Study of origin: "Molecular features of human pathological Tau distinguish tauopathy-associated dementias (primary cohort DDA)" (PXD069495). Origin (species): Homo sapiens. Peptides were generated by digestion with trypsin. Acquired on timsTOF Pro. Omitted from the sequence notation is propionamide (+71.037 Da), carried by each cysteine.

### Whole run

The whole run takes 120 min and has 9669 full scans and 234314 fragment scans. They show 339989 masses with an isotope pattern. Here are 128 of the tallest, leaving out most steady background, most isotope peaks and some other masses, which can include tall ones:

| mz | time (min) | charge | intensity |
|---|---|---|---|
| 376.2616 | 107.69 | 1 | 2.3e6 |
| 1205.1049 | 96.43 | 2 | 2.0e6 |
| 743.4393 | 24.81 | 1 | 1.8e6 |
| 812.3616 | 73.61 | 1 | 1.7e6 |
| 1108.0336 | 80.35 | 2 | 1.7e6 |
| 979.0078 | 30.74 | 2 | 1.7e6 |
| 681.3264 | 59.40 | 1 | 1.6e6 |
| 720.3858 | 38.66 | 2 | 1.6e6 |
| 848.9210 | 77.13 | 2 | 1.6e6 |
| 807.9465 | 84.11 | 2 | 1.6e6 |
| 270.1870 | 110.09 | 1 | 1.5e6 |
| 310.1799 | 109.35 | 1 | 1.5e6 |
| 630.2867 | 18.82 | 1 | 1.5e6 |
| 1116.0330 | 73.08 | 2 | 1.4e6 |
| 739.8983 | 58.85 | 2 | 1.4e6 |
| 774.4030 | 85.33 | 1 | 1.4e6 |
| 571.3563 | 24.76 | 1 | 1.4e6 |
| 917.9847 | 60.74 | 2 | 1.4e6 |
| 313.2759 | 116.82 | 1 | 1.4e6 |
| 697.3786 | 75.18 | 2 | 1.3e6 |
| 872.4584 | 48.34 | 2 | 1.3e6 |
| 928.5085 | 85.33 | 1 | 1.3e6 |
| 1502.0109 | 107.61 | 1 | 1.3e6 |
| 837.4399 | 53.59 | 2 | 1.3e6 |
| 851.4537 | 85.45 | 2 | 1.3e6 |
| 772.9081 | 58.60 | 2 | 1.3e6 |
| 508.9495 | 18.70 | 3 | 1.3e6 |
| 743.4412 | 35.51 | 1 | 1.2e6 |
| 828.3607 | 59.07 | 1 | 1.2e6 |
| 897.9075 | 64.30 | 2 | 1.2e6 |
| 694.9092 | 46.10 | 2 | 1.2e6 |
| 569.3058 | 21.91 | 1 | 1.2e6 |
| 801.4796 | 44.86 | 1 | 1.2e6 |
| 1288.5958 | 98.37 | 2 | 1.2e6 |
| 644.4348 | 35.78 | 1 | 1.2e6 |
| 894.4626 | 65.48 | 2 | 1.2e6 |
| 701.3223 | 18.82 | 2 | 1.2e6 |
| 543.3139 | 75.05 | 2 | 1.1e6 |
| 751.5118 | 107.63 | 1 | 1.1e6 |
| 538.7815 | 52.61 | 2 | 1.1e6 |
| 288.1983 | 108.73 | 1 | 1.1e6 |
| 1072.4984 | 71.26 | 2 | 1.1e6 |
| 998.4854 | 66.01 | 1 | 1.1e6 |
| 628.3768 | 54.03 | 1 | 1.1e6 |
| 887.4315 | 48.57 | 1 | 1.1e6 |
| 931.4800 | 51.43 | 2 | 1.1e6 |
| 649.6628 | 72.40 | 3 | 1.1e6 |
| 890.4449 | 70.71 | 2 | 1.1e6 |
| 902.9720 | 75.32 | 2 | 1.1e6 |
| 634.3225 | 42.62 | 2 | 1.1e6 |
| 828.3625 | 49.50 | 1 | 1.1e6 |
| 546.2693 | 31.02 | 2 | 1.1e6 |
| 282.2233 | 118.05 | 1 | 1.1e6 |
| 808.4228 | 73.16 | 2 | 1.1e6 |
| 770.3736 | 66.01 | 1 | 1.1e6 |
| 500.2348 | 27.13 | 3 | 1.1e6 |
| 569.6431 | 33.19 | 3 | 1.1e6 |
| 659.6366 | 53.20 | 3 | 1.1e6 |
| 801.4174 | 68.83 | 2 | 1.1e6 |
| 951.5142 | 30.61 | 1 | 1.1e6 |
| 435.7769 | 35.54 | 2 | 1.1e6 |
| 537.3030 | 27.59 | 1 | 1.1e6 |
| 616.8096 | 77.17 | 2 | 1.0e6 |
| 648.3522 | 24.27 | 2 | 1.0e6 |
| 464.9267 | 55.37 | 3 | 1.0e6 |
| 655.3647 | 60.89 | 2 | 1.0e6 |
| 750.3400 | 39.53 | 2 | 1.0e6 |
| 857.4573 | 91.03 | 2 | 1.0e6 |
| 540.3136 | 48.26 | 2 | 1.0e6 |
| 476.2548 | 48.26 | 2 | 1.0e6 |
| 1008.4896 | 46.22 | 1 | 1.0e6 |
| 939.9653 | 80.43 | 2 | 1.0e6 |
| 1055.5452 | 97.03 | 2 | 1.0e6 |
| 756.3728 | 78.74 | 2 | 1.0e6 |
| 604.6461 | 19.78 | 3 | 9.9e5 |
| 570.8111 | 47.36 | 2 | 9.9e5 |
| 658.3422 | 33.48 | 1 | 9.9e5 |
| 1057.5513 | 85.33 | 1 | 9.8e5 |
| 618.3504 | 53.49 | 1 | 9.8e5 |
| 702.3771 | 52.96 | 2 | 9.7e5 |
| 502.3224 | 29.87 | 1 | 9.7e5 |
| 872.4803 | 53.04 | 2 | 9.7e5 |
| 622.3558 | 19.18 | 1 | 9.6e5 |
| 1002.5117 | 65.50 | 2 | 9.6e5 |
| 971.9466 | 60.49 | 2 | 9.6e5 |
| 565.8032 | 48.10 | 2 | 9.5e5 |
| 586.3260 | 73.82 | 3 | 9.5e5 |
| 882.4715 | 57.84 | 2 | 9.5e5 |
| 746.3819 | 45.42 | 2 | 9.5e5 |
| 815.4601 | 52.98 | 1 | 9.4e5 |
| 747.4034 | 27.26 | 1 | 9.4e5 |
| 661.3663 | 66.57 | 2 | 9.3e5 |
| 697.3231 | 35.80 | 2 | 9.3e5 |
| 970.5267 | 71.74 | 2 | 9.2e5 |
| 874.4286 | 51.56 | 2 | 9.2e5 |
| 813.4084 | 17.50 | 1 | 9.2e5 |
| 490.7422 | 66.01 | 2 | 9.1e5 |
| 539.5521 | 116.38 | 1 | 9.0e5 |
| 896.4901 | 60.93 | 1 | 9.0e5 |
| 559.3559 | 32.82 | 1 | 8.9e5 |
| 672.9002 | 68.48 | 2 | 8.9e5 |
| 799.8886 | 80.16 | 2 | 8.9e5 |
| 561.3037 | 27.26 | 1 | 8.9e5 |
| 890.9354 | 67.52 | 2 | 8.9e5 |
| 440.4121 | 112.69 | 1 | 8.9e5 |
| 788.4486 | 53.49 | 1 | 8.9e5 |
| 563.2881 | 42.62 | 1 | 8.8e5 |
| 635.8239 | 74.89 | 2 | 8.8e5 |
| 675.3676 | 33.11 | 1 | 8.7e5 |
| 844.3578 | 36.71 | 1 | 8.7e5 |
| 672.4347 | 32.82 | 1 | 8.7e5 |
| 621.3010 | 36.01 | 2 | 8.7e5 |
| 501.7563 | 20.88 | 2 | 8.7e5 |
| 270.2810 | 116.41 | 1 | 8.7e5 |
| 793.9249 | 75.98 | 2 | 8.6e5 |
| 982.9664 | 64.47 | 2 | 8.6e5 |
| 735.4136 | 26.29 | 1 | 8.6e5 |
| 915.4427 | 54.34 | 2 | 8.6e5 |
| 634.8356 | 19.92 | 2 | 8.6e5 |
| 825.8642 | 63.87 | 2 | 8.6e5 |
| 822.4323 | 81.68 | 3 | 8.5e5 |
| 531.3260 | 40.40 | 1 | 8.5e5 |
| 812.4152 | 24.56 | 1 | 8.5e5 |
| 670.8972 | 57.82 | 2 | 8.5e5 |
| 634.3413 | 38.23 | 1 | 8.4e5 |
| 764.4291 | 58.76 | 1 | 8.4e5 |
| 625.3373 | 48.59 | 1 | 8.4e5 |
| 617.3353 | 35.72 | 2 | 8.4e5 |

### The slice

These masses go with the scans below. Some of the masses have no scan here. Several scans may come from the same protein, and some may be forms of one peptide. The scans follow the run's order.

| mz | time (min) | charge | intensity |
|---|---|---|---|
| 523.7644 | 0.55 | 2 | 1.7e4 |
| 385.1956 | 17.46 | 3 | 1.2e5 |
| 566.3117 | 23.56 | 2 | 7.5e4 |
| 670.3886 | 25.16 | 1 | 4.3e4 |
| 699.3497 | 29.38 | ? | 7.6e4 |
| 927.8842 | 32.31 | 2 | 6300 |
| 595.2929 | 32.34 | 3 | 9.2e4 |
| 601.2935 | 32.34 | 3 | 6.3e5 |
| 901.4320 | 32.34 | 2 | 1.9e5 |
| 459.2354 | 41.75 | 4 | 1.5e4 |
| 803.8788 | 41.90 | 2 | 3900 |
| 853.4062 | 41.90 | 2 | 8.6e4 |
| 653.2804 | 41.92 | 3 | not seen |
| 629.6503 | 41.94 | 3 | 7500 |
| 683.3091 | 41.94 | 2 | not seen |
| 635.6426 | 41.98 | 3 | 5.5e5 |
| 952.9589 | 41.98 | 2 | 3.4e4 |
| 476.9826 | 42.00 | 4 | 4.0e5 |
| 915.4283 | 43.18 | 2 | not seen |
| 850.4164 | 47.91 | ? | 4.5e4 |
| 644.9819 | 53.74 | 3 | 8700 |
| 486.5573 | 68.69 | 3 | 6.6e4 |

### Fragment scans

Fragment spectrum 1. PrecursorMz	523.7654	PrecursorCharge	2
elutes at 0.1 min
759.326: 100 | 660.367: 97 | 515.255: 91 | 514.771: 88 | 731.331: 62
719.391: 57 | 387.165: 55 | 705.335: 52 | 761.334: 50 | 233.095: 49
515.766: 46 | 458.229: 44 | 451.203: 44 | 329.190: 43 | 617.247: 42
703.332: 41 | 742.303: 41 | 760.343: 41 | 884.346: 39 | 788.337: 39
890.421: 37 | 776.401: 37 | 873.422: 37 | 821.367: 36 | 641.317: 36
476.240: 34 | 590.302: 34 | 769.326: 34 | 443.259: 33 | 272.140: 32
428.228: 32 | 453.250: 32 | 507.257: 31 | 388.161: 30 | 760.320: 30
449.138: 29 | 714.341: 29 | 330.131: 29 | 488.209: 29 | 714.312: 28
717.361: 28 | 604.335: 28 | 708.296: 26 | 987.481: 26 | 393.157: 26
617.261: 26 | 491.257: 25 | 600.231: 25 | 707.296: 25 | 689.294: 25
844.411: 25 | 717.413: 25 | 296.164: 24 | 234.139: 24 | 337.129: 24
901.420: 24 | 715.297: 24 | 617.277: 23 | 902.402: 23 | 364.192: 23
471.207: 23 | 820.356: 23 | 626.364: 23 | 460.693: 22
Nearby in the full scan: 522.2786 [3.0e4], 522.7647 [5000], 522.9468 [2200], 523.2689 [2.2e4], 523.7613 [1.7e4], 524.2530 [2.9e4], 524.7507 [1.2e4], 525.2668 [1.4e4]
Top candidate: RDDTEAAIR
How sure: firm
Alternatives: none found
Source protein: Neurofilament medium polypeptide (NEFM, P07197)
Fragment assignments:
387.17	b(3)
488.21	b(4)
515.26	p-NH3 2+
600.23	b(5)-NH3
617.25	b(5)
660.37	y(6)
731.33	a(7)
742.30	b(7)-NH3
759.33	b(7)
890.42	y(8)

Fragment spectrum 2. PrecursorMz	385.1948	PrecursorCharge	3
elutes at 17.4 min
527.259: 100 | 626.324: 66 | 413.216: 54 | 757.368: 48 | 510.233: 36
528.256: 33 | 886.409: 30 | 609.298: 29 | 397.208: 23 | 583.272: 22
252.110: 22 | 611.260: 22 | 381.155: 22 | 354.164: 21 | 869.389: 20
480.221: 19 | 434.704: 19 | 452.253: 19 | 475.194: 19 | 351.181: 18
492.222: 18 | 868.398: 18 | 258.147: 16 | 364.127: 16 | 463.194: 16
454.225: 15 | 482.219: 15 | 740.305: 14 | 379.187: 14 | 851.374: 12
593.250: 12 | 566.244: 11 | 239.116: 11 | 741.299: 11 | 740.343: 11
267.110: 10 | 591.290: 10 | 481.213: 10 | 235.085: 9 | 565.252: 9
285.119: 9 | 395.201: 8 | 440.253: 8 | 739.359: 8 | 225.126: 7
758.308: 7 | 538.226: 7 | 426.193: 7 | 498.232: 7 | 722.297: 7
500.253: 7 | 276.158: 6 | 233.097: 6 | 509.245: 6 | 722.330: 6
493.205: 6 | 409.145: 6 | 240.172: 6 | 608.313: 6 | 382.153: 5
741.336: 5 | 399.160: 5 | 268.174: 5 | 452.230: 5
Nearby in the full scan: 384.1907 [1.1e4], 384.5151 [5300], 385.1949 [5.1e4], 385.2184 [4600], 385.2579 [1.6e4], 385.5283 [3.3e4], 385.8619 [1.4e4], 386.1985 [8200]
Top candidate: no confident match

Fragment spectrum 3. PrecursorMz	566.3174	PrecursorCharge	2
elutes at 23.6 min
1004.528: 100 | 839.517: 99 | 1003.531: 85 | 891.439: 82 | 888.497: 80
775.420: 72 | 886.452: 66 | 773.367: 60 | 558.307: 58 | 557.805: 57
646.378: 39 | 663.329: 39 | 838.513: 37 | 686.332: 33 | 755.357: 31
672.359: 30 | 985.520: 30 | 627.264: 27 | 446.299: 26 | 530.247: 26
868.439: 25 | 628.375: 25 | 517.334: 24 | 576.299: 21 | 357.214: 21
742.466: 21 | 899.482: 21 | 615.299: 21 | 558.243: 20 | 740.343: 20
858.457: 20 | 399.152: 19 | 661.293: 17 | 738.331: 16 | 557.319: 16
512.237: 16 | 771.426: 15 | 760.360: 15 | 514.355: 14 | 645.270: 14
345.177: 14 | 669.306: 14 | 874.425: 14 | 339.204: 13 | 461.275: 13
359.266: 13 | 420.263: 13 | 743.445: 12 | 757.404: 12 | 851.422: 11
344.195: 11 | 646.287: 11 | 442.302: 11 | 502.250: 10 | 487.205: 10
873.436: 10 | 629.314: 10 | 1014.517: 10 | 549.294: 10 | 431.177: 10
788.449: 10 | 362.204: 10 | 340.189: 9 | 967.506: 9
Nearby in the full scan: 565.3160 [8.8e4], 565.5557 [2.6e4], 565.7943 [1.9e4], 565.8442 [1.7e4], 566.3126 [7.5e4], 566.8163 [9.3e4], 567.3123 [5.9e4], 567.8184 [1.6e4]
Top candidate: KDIEEASLVK
How sure: firm
Alternatives: none found
Source protein: Neurofilament medium polypeptide (NEFM, P07197)
Fragment assignments:
339.20	b(3)-H2O
340.19	b(3)-NH3
357.21	b(3)
359.27	y(3)
446.30	y(4)
487.21	DIEE internal
517.33	y(5)
557.81	p-NH3 2+
558.31	p-NH3 2+ M+1
615.30	b(5)
646.38	y(6)
669.31	b(6)-NH3
686.33	b(6)
755.36	b(7)-H2O
757.40	y(7)-H2O
773.37	b(7)
775.42	y(7)
858.46	a(8)
868.44	b(8)-H2O
886.45	b(8)
888.50	y(8)
967.51	b(9)-H2O
985.52	b(9)
1003.53	y(9)
1004.53	y(9) M+1

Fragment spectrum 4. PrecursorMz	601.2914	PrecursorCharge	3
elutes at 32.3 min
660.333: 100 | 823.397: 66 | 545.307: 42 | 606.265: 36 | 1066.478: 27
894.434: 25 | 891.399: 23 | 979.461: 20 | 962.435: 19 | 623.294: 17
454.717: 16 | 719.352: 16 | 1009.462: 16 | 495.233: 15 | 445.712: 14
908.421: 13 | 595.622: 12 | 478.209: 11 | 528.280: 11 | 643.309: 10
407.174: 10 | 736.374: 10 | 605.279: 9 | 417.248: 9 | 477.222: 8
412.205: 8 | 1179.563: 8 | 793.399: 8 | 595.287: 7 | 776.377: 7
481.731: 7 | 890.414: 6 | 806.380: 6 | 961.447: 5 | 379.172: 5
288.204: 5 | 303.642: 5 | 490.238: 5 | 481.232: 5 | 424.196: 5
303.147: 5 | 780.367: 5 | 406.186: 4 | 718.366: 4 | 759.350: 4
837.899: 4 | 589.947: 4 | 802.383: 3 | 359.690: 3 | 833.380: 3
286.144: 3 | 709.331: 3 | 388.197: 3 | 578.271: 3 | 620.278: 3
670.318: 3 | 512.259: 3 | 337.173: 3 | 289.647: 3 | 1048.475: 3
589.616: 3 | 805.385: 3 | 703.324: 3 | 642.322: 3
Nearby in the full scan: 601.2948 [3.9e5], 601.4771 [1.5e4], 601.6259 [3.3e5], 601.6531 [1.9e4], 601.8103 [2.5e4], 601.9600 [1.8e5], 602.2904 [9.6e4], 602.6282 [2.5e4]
Top candidate: QASHAQLGDAYDQEIR
How sure: firm
Alternatives: none found
Source protein: Neurofilament medium polypeptide (NEFM, P07197)
Fragment assignments:
288.20	y(2)
303.15	b(6)-H2O 2+
359.69	b(7)-H2O 2+
388.20	b(8)-H2O 2+
406.19	b(4)-H2O
407.17	b(4)-NH3
412.21	y(6) 2+
417.25	y(3)
424.20	b(4)
445.71	b(9)-H2O 2+
454.72	b(9) 2+
477.22	b(5)-H2O
478.21	b(5)-NH3
481.23	b(10)-H2O 2+
490.24	b(10) 2+
495.23	b(5)
528.28	y(4)-NH3
545.31	y(4)
595.29	p-H2O 3+
595.62	p-H2O 3+ M+1
605.28	b(6)-H2O
606.27	b(6)-NH3
620.28	b(12)-H2O 2+
623.29	b(6)
642.32	y(5)-H2O
643.31	y(5)-NH3
660.33	y(5)
718.37	b(7)-H2O
719.35	b(7)-NH3
736.37	b(7)
776.38	b(8)-NH3
793.40	b(8)
805.39	y(6)-H2O
823.40	y(6)
890.41	b(9)-H2O
891.40	b(9)-NH3
894.43	y(7)
908.42	b(9)
961.45	b(10)-H2O
962.44	b(10)-NH3
979.46	b(10)
1009.46	y(8)
1048.48	y(9)-H2O
1066.48	y(9)
1179.56	y(10)

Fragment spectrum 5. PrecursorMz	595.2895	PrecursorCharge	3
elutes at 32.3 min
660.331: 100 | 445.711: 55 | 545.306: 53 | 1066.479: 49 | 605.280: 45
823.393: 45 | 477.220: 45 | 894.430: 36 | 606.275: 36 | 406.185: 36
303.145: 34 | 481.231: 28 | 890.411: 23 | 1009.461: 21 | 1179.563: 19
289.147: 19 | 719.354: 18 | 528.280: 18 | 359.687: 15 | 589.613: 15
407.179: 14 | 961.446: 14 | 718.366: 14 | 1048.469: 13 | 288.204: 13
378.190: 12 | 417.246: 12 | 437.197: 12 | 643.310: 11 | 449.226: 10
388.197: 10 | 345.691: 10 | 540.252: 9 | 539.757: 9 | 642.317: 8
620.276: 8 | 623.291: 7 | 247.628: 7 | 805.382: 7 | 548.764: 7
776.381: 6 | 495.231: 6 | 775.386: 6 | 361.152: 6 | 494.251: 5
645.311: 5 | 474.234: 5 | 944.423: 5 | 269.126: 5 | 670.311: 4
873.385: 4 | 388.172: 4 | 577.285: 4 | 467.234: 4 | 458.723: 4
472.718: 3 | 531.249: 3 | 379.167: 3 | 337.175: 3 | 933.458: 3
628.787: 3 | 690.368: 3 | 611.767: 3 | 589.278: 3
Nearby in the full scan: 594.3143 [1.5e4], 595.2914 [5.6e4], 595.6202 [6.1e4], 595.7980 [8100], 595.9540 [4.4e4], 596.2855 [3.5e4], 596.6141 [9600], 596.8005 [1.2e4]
Compared with scan 4, this peptide measures about 18.01 Da lighter. Recurring here: that scan's y(3), y(4), y(5), y(6), y(7), y(8), y(9) and y(10). Shifted by that mass: that scan's b(4) to 406.19, b(5) to 477.22, b(6) to 605.28, b(7) to 718.37, b(8) to 775.39.
Top candidate: QAS(-h2o)HAQLGDAYDQEIR
How sure: fair
Alternatives: none found
Source protein: Neurofilament medium polypeptide (NEFM, P07197), if the peptide is right
Fragment assignments:
269.13	b(3)
288.20	y(2)
303.15	b(6) 2+
359.69	b(7) 2+
378.19	a(4)
388.17	b(4)-H2O
388.20	b(8) 2+
406.19	b(4)
417.25	y(3)
437.20	b(9)-NH3 2+
445.71	b(9) 2+
449.23	a(5)
472.72	b(10)-NH3 2+
477.22	b(5)
481.23	b(10) 2+
528.28	y(4)-NH3
545.31	y(4)
577.29	a(6)
589.28	p-H2O 3+
589.61	p-NH3 3+
605.28	b(6)
611.77	b(12)-NH3 2+
620.28	b(12) 2+
642.32	y(5)-H2O
643.31	y(5)-NH3
645.31	y(11)-H2O 2+
660.33	y(5)
690.37	a(7)
718.37	b(7)
775.39	b(8)
805.38	b(15) 2+
823.39	y(6)
873.39	b(9)-NH3
890.41	b(9)
894.43	y(7)
933.46	a(10)
944.42	b(10)-NH3
961.45	b(10)
1009.46	y(8)
1048.47	y(9)-H2O
1066.48	y(9)
1179.56	y(10)

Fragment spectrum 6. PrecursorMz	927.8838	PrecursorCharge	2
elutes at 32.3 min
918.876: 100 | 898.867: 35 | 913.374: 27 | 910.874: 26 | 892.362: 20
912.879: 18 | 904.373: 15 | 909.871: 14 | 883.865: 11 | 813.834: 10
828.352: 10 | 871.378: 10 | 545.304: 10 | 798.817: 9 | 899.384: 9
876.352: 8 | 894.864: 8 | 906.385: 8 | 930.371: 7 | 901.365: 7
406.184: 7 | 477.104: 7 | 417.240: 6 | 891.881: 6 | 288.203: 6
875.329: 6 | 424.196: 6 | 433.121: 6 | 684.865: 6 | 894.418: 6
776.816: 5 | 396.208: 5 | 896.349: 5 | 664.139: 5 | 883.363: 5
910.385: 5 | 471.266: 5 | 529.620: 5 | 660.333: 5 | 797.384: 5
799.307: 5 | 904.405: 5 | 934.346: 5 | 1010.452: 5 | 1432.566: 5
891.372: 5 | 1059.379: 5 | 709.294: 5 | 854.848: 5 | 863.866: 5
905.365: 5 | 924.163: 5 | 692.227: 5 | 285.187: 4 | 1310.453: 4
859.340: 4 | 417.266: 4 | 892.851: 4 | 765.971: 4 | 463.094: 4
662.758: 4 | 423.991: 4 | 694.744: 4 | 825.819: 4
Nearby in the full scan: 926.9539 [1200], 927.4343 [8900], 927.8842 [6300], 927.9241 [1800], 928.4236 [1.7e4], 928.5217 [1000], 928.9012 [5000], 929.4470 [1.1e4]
Top candidate: QASHAQLGDAYDQEIR with an iron(III) ion in place of three protons (+52.911 Da) (unlocalised)
How sure: tentative
Alternatives: none found
Source protein: Neurofilament medium polypeptide (NEFM, P07197), if the peptide is right
Fragment assignments:
288.20	y(2)
406.18	b(4)-H2O
417.24	y(3)
424.20	b(4)
545.30	y(4)
660.33	y(5)
854.85	y(15)-H2O 2+
863.87	y(15) 2+
894.42	y(7)
918.88	p-H2O 2+
1310.45	b(12)

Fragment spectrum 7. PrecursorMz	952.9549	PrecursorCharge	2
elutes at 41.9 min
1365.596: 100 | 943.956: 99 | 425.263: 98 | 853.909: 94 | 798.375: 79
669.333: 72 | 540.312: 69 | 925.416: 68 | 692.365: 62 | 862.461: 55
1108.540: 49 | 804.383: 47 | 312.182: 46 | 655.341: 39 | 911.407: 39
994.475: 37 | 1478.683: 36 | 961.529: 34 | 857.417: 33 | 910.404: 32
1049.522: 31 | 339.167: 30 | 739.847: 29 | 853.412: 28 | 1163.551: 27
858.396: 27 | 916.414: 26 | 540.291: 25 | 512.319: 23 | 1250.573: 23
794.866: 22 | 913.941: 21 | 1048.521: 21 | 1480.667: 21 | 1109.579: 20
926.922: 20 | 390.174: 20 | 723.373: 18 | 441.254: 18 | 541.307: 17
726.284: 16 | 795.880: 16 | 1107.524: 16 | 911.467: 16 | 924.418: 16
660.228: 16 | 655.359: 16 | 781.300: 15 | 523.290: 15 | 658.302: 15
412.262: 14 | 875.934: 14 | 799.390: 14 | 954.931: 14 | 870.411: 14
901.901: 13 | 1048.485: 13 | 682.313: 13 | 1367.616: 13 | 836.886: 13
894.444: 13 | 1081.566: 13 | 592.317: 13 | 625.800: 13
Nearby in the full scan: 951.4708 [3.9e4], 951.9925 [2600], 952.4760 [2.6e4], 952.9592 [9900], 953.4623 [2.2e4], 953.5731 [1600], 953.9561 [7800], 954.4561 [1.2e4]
Top candidate: AQVQLDSDHLEEDIHR
How sure: firm
Alternatives: none found
Source protein: Neurofilament medium polypeptide (NEFM, P07197)
Fragment assignments:
312.18	y(2)
425.26	y(3)
512.32	a(5)
523.29	b(5)-NH3
540.29	y(4)
540.31	b(5)
625.80	y(10) 2+
655.34	b(6)
669.33	y(5)
739.85	y(12) 2+
794.87	y(13)-H2O 2+
798.38	y(6)
853.41	y(14) 2+
857.42	b(8)
894.44	y(7)-NH3
911.47	y(7)
943.96	p-H2O 2+
994.48	b(9)
1048.52	y(8)
1107.52	b(10)
1163.55	y(9)
1250.57	y(10)
1365.60	y(11)
1478.68	y(12)
1480.67	b(13)

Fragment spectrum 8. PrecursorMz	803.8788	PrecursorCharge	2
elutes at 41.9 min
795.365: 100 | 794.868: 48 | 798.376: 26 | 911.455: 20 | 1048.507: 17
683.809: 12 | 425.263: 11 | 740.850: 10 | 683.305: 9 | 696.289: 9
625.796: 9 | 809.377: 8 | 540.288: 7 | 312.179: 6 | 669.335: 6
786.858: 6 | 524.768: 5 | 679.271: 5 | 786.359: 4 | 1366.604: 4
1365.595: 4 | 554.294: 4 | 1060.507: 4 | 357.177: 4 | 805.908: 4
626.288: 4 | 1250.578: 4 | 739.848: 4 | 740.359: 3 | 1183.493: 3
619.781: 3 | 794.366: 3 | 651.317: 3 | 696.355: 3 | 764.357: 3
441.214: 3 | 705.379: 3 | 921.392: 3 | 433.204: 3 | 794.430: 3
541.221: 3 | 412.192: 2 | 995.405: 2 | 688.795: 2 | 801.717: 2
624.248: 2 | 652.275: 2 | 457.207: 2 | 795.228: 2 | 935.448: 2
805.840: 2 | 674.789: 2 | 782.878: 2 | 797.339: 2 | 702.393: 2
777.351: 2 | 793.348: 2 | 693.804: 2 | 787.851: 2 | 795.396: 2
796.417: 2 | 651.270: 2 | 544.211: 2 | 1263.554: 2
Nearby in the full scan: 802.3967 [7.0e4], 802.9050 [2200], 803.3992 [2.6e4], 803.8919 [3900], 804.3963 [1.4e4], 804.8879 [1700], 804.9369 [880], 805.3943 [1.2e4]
Against scan 7, the neutral mass is about 298.15 Da lighter. The peaks in common include that scan's y(5), y(6), y(7), y(8), y(10), y(10) 2+, y(11) and y(12) 2+. Shifted by that mass: scan 7's b(10) to 809.38 (b(7) here).
Top candidate: QLDSDHLEEDIHR
How sure: firm
Alternatives: none found
Source protein: Neurofilament medium polypeptide (NEFM, P07197)
Fragment assignments:
312.18	y(2)
357.18	b(3)
425.26	y(3)
524.77	y(8) 2+
540.29	y(4)
541.22	b(5)-H2O
625.80	y(10) 2+
651.32	y(5)-H2O
669.34	y(5)
674.79	y(11)-NH3 2+
679.27	b(6)-NH3
683.31	y(11) 2+
683.81	y(11) 2+ M+1
696.29	b(6)
739.85	y(12) 2+
794.87	p-H2O 2+
795.37	p-NH3 2+
798.38	y(6)
809.38	b(7)
911.46	y(7)
921.39	b(8)-NH3
1048.51	y(8)
1250.58	y(10)
1365.60	y(11)
1366.60	y(11) M+1

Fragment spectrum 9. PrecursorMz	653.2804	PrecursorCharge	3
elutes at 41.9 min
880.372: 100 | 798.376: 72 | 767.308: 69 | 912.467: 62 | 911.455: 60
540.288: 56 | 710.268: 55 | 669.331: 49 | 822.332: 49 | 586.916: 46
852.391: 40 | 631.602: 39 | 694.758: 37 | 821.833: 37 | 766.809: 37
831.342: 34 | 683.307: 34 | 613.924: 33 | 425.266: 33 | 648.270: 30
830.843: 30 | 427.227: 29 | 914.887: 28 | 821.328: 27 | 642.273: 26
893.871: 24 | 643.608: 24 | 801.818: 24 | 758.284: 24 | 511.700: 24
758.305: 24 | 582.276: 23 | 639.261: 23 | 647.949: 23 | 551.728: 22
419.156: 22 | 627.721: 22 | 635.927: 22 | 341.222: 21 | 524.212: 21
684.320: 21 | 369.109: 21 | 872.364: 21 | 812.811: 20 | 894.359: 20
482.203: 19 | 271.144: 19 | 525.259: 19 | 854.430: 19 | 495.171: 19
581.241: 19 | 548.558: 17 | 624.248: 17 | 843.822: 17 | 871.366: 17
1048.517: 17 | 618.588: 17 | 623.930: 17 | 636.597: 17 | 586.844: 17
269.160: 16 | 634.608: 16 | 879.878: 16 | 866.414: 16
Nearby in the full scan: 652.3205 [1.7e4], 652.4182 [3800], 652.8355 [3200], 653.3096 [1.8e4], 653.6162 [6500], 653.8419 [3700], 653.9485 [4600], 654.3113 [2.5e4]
Compared with scan 7, this peptide measures about 52.92 Da heavier. Recurring here: that scan's y(3), y(4), y(5), y(6), y(7) and y(8). Moved by the same mass, divided by the ion's charge: scan 7's y(14) 2+ to 879.88.
Top candidate: AQVQLDSDHLEEDIHR and an iron(III) ion in place of three protons (+52.911 Da), position not fixed by the fragments
How sure: good
Alternatives: none found
Source protein: Neurofilament medium polypeptide (NEFM, P07197)
Fragment assignments:
425.27	y(3)
427.23	b(4)
540.29	y(4)
582.28	y(9) 2+
586.92	y(14) 3+
669.33	y(5)
758.28	b(13)-H2O 2+
798.38	y(6)
821.33	y(13)-H2O 2+
821.83	y(13)-H2O 2+ M+1
822.33	y(13)-H2O 2+ M+2
871.37	y(14)-NH3 2+
879.88	y(14) 2+
911.46	y(7)
1048.52	y(8)

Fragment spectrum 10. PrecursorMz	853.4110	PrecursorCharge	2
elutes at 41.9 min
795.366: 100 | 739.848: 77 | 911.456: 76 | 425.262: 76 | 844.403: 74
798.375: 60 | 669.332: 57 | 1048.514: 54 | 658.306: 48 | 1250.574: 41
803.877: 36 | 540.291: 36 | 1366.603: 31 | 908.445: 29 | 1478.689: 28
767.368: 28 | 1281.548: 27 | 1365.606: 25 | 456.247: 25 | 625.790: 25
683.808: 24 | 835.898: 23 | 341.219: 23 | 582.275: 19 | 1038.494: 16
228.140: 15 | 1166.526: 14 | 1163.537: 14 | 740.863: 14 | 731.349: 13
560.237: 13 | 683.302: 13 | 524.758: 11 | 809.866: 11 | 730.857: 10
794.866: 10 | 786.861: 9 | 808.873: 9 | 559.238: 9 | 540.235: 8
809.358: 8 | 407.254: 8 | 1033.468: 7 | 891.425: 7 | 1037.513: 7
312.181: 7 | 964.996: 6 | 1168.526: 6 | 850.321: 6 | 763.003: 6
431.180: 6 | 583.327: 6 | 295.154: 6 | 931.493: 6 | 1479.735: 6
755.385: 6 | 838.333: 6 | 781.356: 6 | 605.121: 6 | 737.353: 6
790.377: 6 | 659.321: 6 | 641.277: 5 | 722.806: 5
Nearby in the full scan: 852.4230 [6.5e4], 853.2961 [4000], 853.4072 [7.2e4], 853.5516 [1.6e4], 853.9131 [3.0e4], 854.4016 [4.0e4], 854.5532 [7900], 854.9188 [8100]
Compared with scan 8, this peptide measures about 99.06 Da heavier. The peaks in common include that scan's y(7), y(8), y(8) 2+, y(10), y(10) 2+, y(11), y(11) 2+ and y(12) 2+. Moved by the same mass: scan 8's b(3) to 456.25 (b(4) here), b(6) to 795.37 (b(7) here), b(7) to 908.45 (b(8) here).
Top candidate: VQLDSDHLEEDIHR
How sure: firm
Alternatives: none found
Source protein: Neurofilament medium polypeptide (NEFM, P07197)
Fragment assignments:
295.15	y(2)-NH3
312.18	y(2)
341.22	b(3)
407.25	y(3)-H2O
425.26	y(3)
431.18	LDSD internal
456.25	b(4)
524.76	y(8) 2+
540.29	y(4)
582.28	y(9) 2+
625.79	y(10) 2+
641.28	b(11) 2+
658.31	b(6)
669.33	y(5)
683.30	y(11) 2+
739.85	y(12) 2+
767.37	a(7)
781.36	y(6)-NH3
794.87	y(13)-H2O 2+
795.37	b(7)
798.38	y(6)
803.88	y(13) 2+
844.40	p-H2O 2+
891.43	b(8)-NH3
908.45	b(8)
911.46	y(7)
1048.51	y(8)
1163.54	y(9)
1166.53	b(10)
1250.57	y(10)
1281.55	b(11)
1365.61	y(11)
1366.60	y(11) M+1
1478.69	y(12)

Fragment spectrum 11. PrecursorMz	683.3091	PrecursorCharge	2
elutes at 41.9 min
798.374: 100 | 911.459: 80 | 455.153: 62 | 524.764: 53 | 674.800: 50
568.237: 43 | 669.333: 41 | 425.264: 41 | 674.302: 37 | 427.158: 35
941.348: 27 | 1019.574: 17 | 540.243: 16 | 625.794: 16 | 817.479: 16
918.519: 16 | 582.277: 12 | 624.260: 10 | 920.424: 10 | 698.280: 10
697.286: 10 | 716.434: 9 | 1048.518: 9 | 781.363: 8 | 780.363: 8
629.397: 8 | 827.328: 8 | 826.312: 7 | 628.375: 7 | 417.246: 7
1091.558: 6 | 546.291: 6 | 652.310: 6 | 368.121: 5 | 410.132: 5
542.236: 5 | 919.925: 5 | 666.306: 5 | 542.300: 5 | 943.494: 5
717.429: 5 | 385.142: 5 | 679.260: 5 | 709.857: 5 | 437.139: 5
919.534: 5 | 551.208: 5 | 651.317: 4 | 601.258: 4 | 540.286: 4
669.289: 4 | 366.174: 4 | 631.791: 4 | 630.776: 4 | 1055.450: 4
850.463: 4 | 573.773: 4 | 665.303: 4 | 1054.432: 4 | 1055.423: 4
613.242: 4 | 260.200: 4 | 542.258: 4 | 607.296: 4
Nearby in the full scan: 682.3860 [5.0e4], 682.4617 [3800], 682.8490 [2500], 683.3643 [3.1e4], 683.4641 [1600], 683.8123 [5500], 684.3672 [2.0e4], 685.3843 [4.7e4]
Against scan 8, this peptide measures about 241.14 Da lighter. The peaks in common include that scan's y(3), y(4), y(5), y(6), y(7), y(8), y(8) 2+ and y(10) 2+. Shifted by that mass: that scan's b(6) to 455.15 (b(4) here), b(7) to 568.24 (b(5) here).
Top candidate: DSDHLEEDIHR
How sure: firm
Alternatives: none found
Source protein: Neurofilament medium polypeptide (NEFM, P07197)
Fragment assignments:
425.26	y(3)
427.16	a(4)
437.14	b(4)-H2O
455.15	b(4)
524.76	y(8) 2+
540.24	a(5)
540.29	y(4)
568.24	b(5)
582.28	y(9) 2+
625.79	y(10) 2+
651.32	y(5)-H2O
652.31	y(5)-NH3
669.29	a(6)
669.33	y(5)
674.30	p-H2O 2+
674.80	p-NH3 2+
697.29	b(6)
780.36	y(6)-H2O
781.36	y(6)-H2O M+1
798.37	y(6)
911.46	y(7)
941.35	b(8)
1048.52	y(8)
1054.43	b(9)

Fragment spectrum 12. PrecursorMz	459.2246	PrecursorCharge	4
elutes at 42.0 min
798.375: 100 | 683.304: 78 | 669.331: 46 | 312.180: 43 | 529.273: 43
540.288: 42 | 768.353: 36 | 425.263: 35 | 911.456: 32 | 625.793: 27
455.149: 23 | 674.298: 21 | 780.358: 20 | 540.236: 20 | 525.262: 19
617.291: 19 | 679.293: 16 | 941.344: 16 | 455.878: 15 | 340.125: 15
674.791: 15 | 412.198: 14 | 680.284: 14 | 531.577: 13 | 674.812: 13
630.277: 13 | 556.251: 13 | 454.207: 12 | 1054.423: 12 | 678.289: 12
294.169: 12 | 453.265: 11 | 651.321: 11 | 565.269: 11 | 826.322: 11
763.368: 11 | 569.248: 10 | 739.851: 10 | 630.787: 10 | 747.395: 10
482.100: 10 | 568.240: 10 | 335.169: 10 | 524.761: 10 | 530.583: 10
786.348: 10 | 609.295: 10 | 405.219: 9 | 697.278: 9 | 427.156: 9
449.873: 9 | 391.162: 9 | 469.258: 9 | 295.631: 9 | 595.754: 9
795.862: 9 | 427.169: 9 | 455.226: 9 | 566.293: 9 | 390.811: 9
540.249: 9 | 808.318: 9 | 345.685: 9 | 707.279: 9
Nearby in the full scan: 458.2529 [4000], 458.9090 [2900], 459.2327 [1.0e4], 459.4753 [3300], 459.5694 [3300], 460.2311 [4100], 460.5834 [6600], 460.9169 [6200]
Compared with scan 7, this peptide measures about 71.03 Da lighter. Recurring here: scan 7's y(2), y(3), y(4), y(5), y(6), y(7), y(10) 2+ and y(12) 2+.
Top candidate: QVQLDSDHLEEDIHR
How sure: firm
Alternatives: none found
Source protein: Neurofilament medium polypeptide (NEFM, P07197)
Fragment assignments:
294.17	y(2)-H2O
312.18	y(2)
335.17	y(5) 2+
340.13	SDH internal
425.26	y(3)
455.15	DSDH internal
455.88	y(11) 3+
524.76	y(8) 2+
540.29	y(4)
566.29	b(5)-H2O
625.79	y(10) 2+
651.32	y(5)-H2O
669.33	y(5)
674.30	y(11)-H2O 2+
674.79	y(11)-NH3 2+
683.30	y(11) 2+
739.85	y(12) 2+
768.35	b(7)-H2O
780.36	y(6)-H2O
798.38	y(6)
911.46	y(7)

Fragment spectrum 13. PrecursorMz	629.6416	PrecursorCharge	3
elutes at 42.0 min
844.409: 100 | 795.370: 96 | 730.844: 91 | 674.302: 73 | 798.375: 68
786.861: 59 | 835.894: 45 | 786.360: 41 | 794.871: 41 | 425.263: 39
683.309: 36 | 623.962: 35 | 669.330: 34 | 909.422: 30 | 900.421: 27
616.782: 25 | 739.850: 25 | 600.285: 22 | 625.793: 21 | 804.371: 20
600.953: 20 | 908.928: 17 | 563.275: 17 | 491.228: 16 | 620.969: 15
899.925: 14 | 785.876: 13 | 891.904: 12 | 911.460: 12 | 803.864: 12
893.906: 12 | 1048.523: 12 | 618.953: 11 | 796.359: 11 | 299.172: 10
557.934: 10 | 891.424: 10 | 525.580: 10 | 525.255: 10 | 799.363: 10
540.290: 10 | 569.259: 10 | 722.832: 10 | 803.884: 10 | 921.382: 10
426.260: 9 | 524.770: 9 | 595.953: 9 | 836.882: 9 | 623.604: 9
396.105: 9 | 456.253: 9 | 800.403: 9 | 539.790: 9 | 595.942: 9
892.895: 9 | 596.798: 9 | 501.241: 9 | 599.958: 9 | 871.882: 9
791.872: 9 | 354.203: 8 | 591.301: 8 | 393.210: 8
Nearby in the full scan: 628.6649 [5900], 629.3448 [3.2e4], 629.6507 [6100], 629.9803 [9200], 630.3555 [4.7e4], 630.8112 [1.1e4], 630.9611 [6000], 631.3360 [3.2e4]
Top candidate: no peptide assigned

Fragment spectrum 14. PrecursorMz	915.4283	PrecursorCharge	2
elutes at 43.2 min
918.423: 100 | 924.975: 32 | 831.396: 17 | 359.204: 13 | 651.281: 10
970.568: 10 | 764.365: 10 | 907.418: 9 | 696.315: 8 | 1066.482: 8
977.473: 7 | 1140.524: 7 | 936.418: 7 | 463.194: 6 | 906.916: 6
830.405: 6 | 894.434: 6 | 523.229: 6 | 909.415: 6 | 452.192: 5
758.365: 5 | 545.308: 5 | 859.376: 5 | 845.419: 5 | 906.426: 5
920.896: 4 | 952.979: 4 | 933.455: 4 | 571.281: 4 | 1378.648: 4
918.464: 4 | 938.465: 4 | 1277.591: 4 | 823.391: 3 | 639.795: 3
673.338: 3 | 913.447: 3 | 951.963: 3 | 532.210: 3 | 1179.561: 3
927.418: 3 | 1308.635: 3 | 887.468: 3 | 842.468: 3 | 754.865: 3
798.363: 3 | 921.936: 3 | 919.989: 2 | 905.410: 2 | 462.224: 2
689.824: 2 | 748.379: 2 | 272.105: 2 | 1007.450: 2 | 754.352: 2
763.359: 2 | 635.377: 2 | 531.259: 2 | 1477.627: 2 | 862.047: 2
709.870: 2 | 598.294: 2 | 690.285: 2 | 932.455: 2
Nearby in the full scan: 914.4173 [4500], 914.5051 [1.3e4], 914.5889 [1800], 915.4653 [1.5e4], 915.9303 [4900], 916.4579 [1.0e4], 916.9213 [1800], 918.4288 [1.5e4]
Against scan 4, this peptide measures about 27.99 Da heavier. Shared peaks include scan 4's y(4), y(6), y(7), y(9) and y(10). Shifted by that mass: scan 4's b(4) to 452.19, b(5) to 523.23, b(6) to 651.28, b(7) to 764.37, b(9) to 936.42.
Top candidate: (fo)-QASHAQLGDAYDQEIR
How sure: good
Alternatives: none found
Source protein: Neurofilament medium polypeptide (NEFM, P07197)
Fragment assignments:
452.19	b(4)
523.23	b(5)
545.31	y(4)
651.28	b(6)
689.82	y(12) 2+
758.37	y(13) 2+
764.37	b(7)
823.39	y(6)
894.43	y(7)
906.43	p-H2O 2+
906.92	p-NH3 2+
907.42	p-NH3 2+ M+1
918.42	b(9)-H2O
936.42	b(9)
1007.45	b(10)
1066.48	y(9)
1179.56	y(10)
1378.65	y(12)

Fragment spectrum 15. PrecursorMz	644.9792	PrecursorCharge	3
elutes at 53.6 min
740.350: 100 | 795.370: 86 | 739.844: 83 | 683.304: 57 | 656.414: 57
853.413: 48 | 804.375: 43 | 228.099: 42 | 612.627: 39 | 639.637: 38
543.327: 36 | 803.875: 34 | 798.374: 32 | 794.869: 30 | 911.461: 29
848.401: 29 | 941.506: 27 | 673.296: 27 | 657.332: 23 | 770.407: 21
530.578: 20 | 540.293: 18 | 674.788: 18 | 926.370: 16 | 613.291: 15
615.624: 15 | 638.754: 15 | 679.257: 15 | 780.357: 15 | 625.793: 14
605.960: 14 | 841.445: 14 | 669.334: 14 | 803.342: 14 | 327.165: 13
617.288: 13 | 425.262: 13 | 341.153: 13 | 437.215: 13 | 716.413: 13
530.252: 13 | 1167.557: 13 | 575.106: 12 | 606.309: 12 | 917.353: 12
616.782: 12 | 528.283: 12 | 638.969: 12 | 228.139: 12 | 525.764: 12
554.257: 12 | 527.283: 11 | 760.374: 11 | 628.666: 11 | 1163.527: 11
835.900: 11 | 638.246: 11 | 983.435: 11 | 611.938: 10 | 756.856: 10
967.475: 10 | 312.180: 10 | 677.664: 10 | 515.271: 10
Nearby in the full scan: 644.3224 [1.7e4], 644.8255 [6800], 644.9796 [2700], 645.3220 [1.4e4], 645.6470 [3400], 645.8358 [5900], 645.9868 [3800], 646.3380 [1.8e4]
Against scan 7, the neutral mass is about 28.02 Da heavier. Shared peaks include scan 7's y(4), y(5), y(6), y(7), y(9), y(10) 2+, y(12) 2+ and y(14) 2+.
Top candidate: (fo)-AQVQLDSDHLEEDIHR
How sure: fair
Alternatives: none found
Source protein: Neurofilament medium polypeptide (NEFM, P07197), if the peptide is right
Fragment assignments:
228.10	b(2)
312.18	y(2)
327.17	b(3)
425.26	y(3)
437.22	b(4)-H2O
540.29	y(4)
616.78	y(10)-H2O 2+
617.29	y(10)-NH3 2+
625.79	y(10) 2+
638.97	p-H2O 3+
669.33	y(5)
674.79	y(11)-NH3 2+
683.30	y(11) 2+
739.84	y(12) 2+
740.35	y(12) 2+ M+1
780.36	y(6)-H2O
794.87	y(13)-H2O 2+
795.37	y(13)-NH3 2+
798.37	y(6)
803.88	y(13) 2+
804.38	y(13) 2+ M+1
853.41	y(14) 2+
911.46	y(7)
1163.53	y(9)

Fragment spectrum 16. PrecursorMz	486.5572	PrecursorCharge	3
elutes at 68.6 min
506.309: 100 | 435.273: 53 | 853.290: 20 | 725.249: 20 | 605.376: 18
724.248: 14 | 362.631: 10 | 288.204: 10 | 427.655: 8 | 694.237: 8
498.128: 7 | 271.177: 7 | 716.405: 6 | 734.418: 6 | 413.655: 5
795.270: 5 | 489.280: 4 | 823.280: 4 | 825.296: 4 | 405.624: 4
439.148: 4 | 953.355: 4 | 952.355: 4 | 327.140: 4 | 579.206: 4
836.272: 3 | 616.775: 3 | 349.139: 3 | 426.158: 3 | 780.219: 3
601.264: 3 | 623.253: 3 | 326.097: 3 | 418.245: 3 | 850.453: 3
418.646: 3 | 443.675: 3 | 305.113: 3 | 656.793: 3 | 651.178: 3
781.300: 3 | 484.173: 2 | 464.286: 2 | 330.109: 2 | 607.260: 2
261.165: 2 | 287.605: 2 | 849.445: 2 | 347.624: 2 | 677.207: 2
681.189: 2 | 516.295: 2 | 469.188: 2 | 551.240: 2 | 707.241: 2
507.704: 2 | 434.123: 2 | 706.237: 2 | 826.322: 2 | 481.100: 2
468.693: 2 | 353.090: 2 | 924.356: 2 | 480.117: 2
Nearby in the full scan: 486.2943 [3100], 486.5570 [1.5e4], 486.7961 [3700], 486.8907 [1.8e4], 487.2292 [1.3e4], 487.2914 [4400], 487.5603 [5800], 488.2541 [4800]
Top candidate: VQSLQDEVAFLR with an iron(III) ion in place of three protons (+52.911 Da); the site is not settled
How sure: tentative
Alternatives: none found
Source protein: Neurofilament medium polypeptide (NEFM, P07197), if the peptide is right
Fragment assignments:
271.18	y(2)-NH3
288.20	y(2)
418.25	y(3)-NH3
435.27	y(3)
489.28	y(4)-NH3
506.31	y(4)
605.38	y(5)
607.26	y(10)-NH3 2+
706.24	b(6)-H2O
716.41	y(6)-H2O
724.25	b(6)
734.42	y(6)
825.30	a(7)
836.27	b(7)-NH3
853.29	b(7)
952.36	b(8)
953.36	b(8) M+1

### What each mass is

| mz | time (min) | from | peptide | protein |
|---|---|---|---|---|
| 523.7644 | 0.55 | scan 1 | RDDTEAAIR | NEFM |
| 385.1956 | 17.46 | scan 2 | unknown | - |
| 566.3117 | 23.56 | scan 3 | KDIEEASLVK | NEFM |
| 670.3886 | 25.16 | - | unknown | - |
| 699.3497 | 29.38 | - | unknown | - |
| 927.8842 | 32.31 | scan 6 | QASHAQLGDAYDQEIR with an iron(III) ion in place of three protons (+52.911 Da) (unlocalised) (only a guess) | NEFM, if the peptide is right |
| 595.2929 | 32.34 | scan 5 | QAS(-h2o)HAQLGDAYDQEIR (uncertain) | NEFM, if the peptide is right |
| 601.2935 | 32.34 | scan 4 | QASHAQLGDAYDQEIR | NEFM |
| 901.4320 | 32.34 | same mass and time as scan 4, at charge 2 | QASHAQLGDAYDQEIR | NEFM |
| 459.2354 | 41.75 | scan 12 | QVQLDSDHLEEDIHR | NEFM |
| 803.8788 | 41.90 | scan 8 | QLDSDHLEEDIHR | NEFM |
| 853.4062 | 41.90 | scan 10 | VQLDSDHLEEDIHR | NEFM |
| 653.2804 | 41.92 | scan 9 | AQVQLDSDHLEEDIHR and an iron(III) ion in place of three protons (+52.911 Da), position not fixed by the fragments | NEFM |
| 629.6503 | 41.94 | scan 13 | unknown | - |
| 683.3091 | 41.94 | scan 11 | DSDHLEEDIHR | NEFM |
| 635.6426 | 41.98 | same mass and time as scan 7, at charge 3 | AQVQLDSDHLEEDIHR | NEFM |
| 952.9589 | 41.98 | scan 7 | AQVQLDSDHLEEDIHR | NEFM |
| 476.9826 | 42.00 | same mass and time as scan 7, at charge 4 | AQVQLDSDHLEEDIHR | NEFM |
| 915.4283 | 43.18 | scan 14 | (fo)-QASHAQLGDAYDQEIR | NEFM |
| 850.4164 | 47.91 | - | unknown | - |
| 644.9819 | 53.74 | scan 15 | (fo)-AQVQLDSDHLEEDIHR (uncertain) | NEFM, if the peptide is right |
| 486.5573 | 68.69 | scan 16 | VQSLQDEVAFLR and an iron(III) ion in place of three protons (+52.911 Da), position not fixed by the fragments (only a guess) | NEFM, if the peptide is right |

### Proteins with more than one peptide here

- Scans 1, 3, 4, 7, 8, 9, 10, 11, 12 and 14: 8 peptides of Neurofilament medium polypeptide (NEFM, P07197). These scans cover residues 140-155, 169-184, 196-204 and 208-217 of its 916 residues. Scans 5, 6, 15 and 16 may belong here too.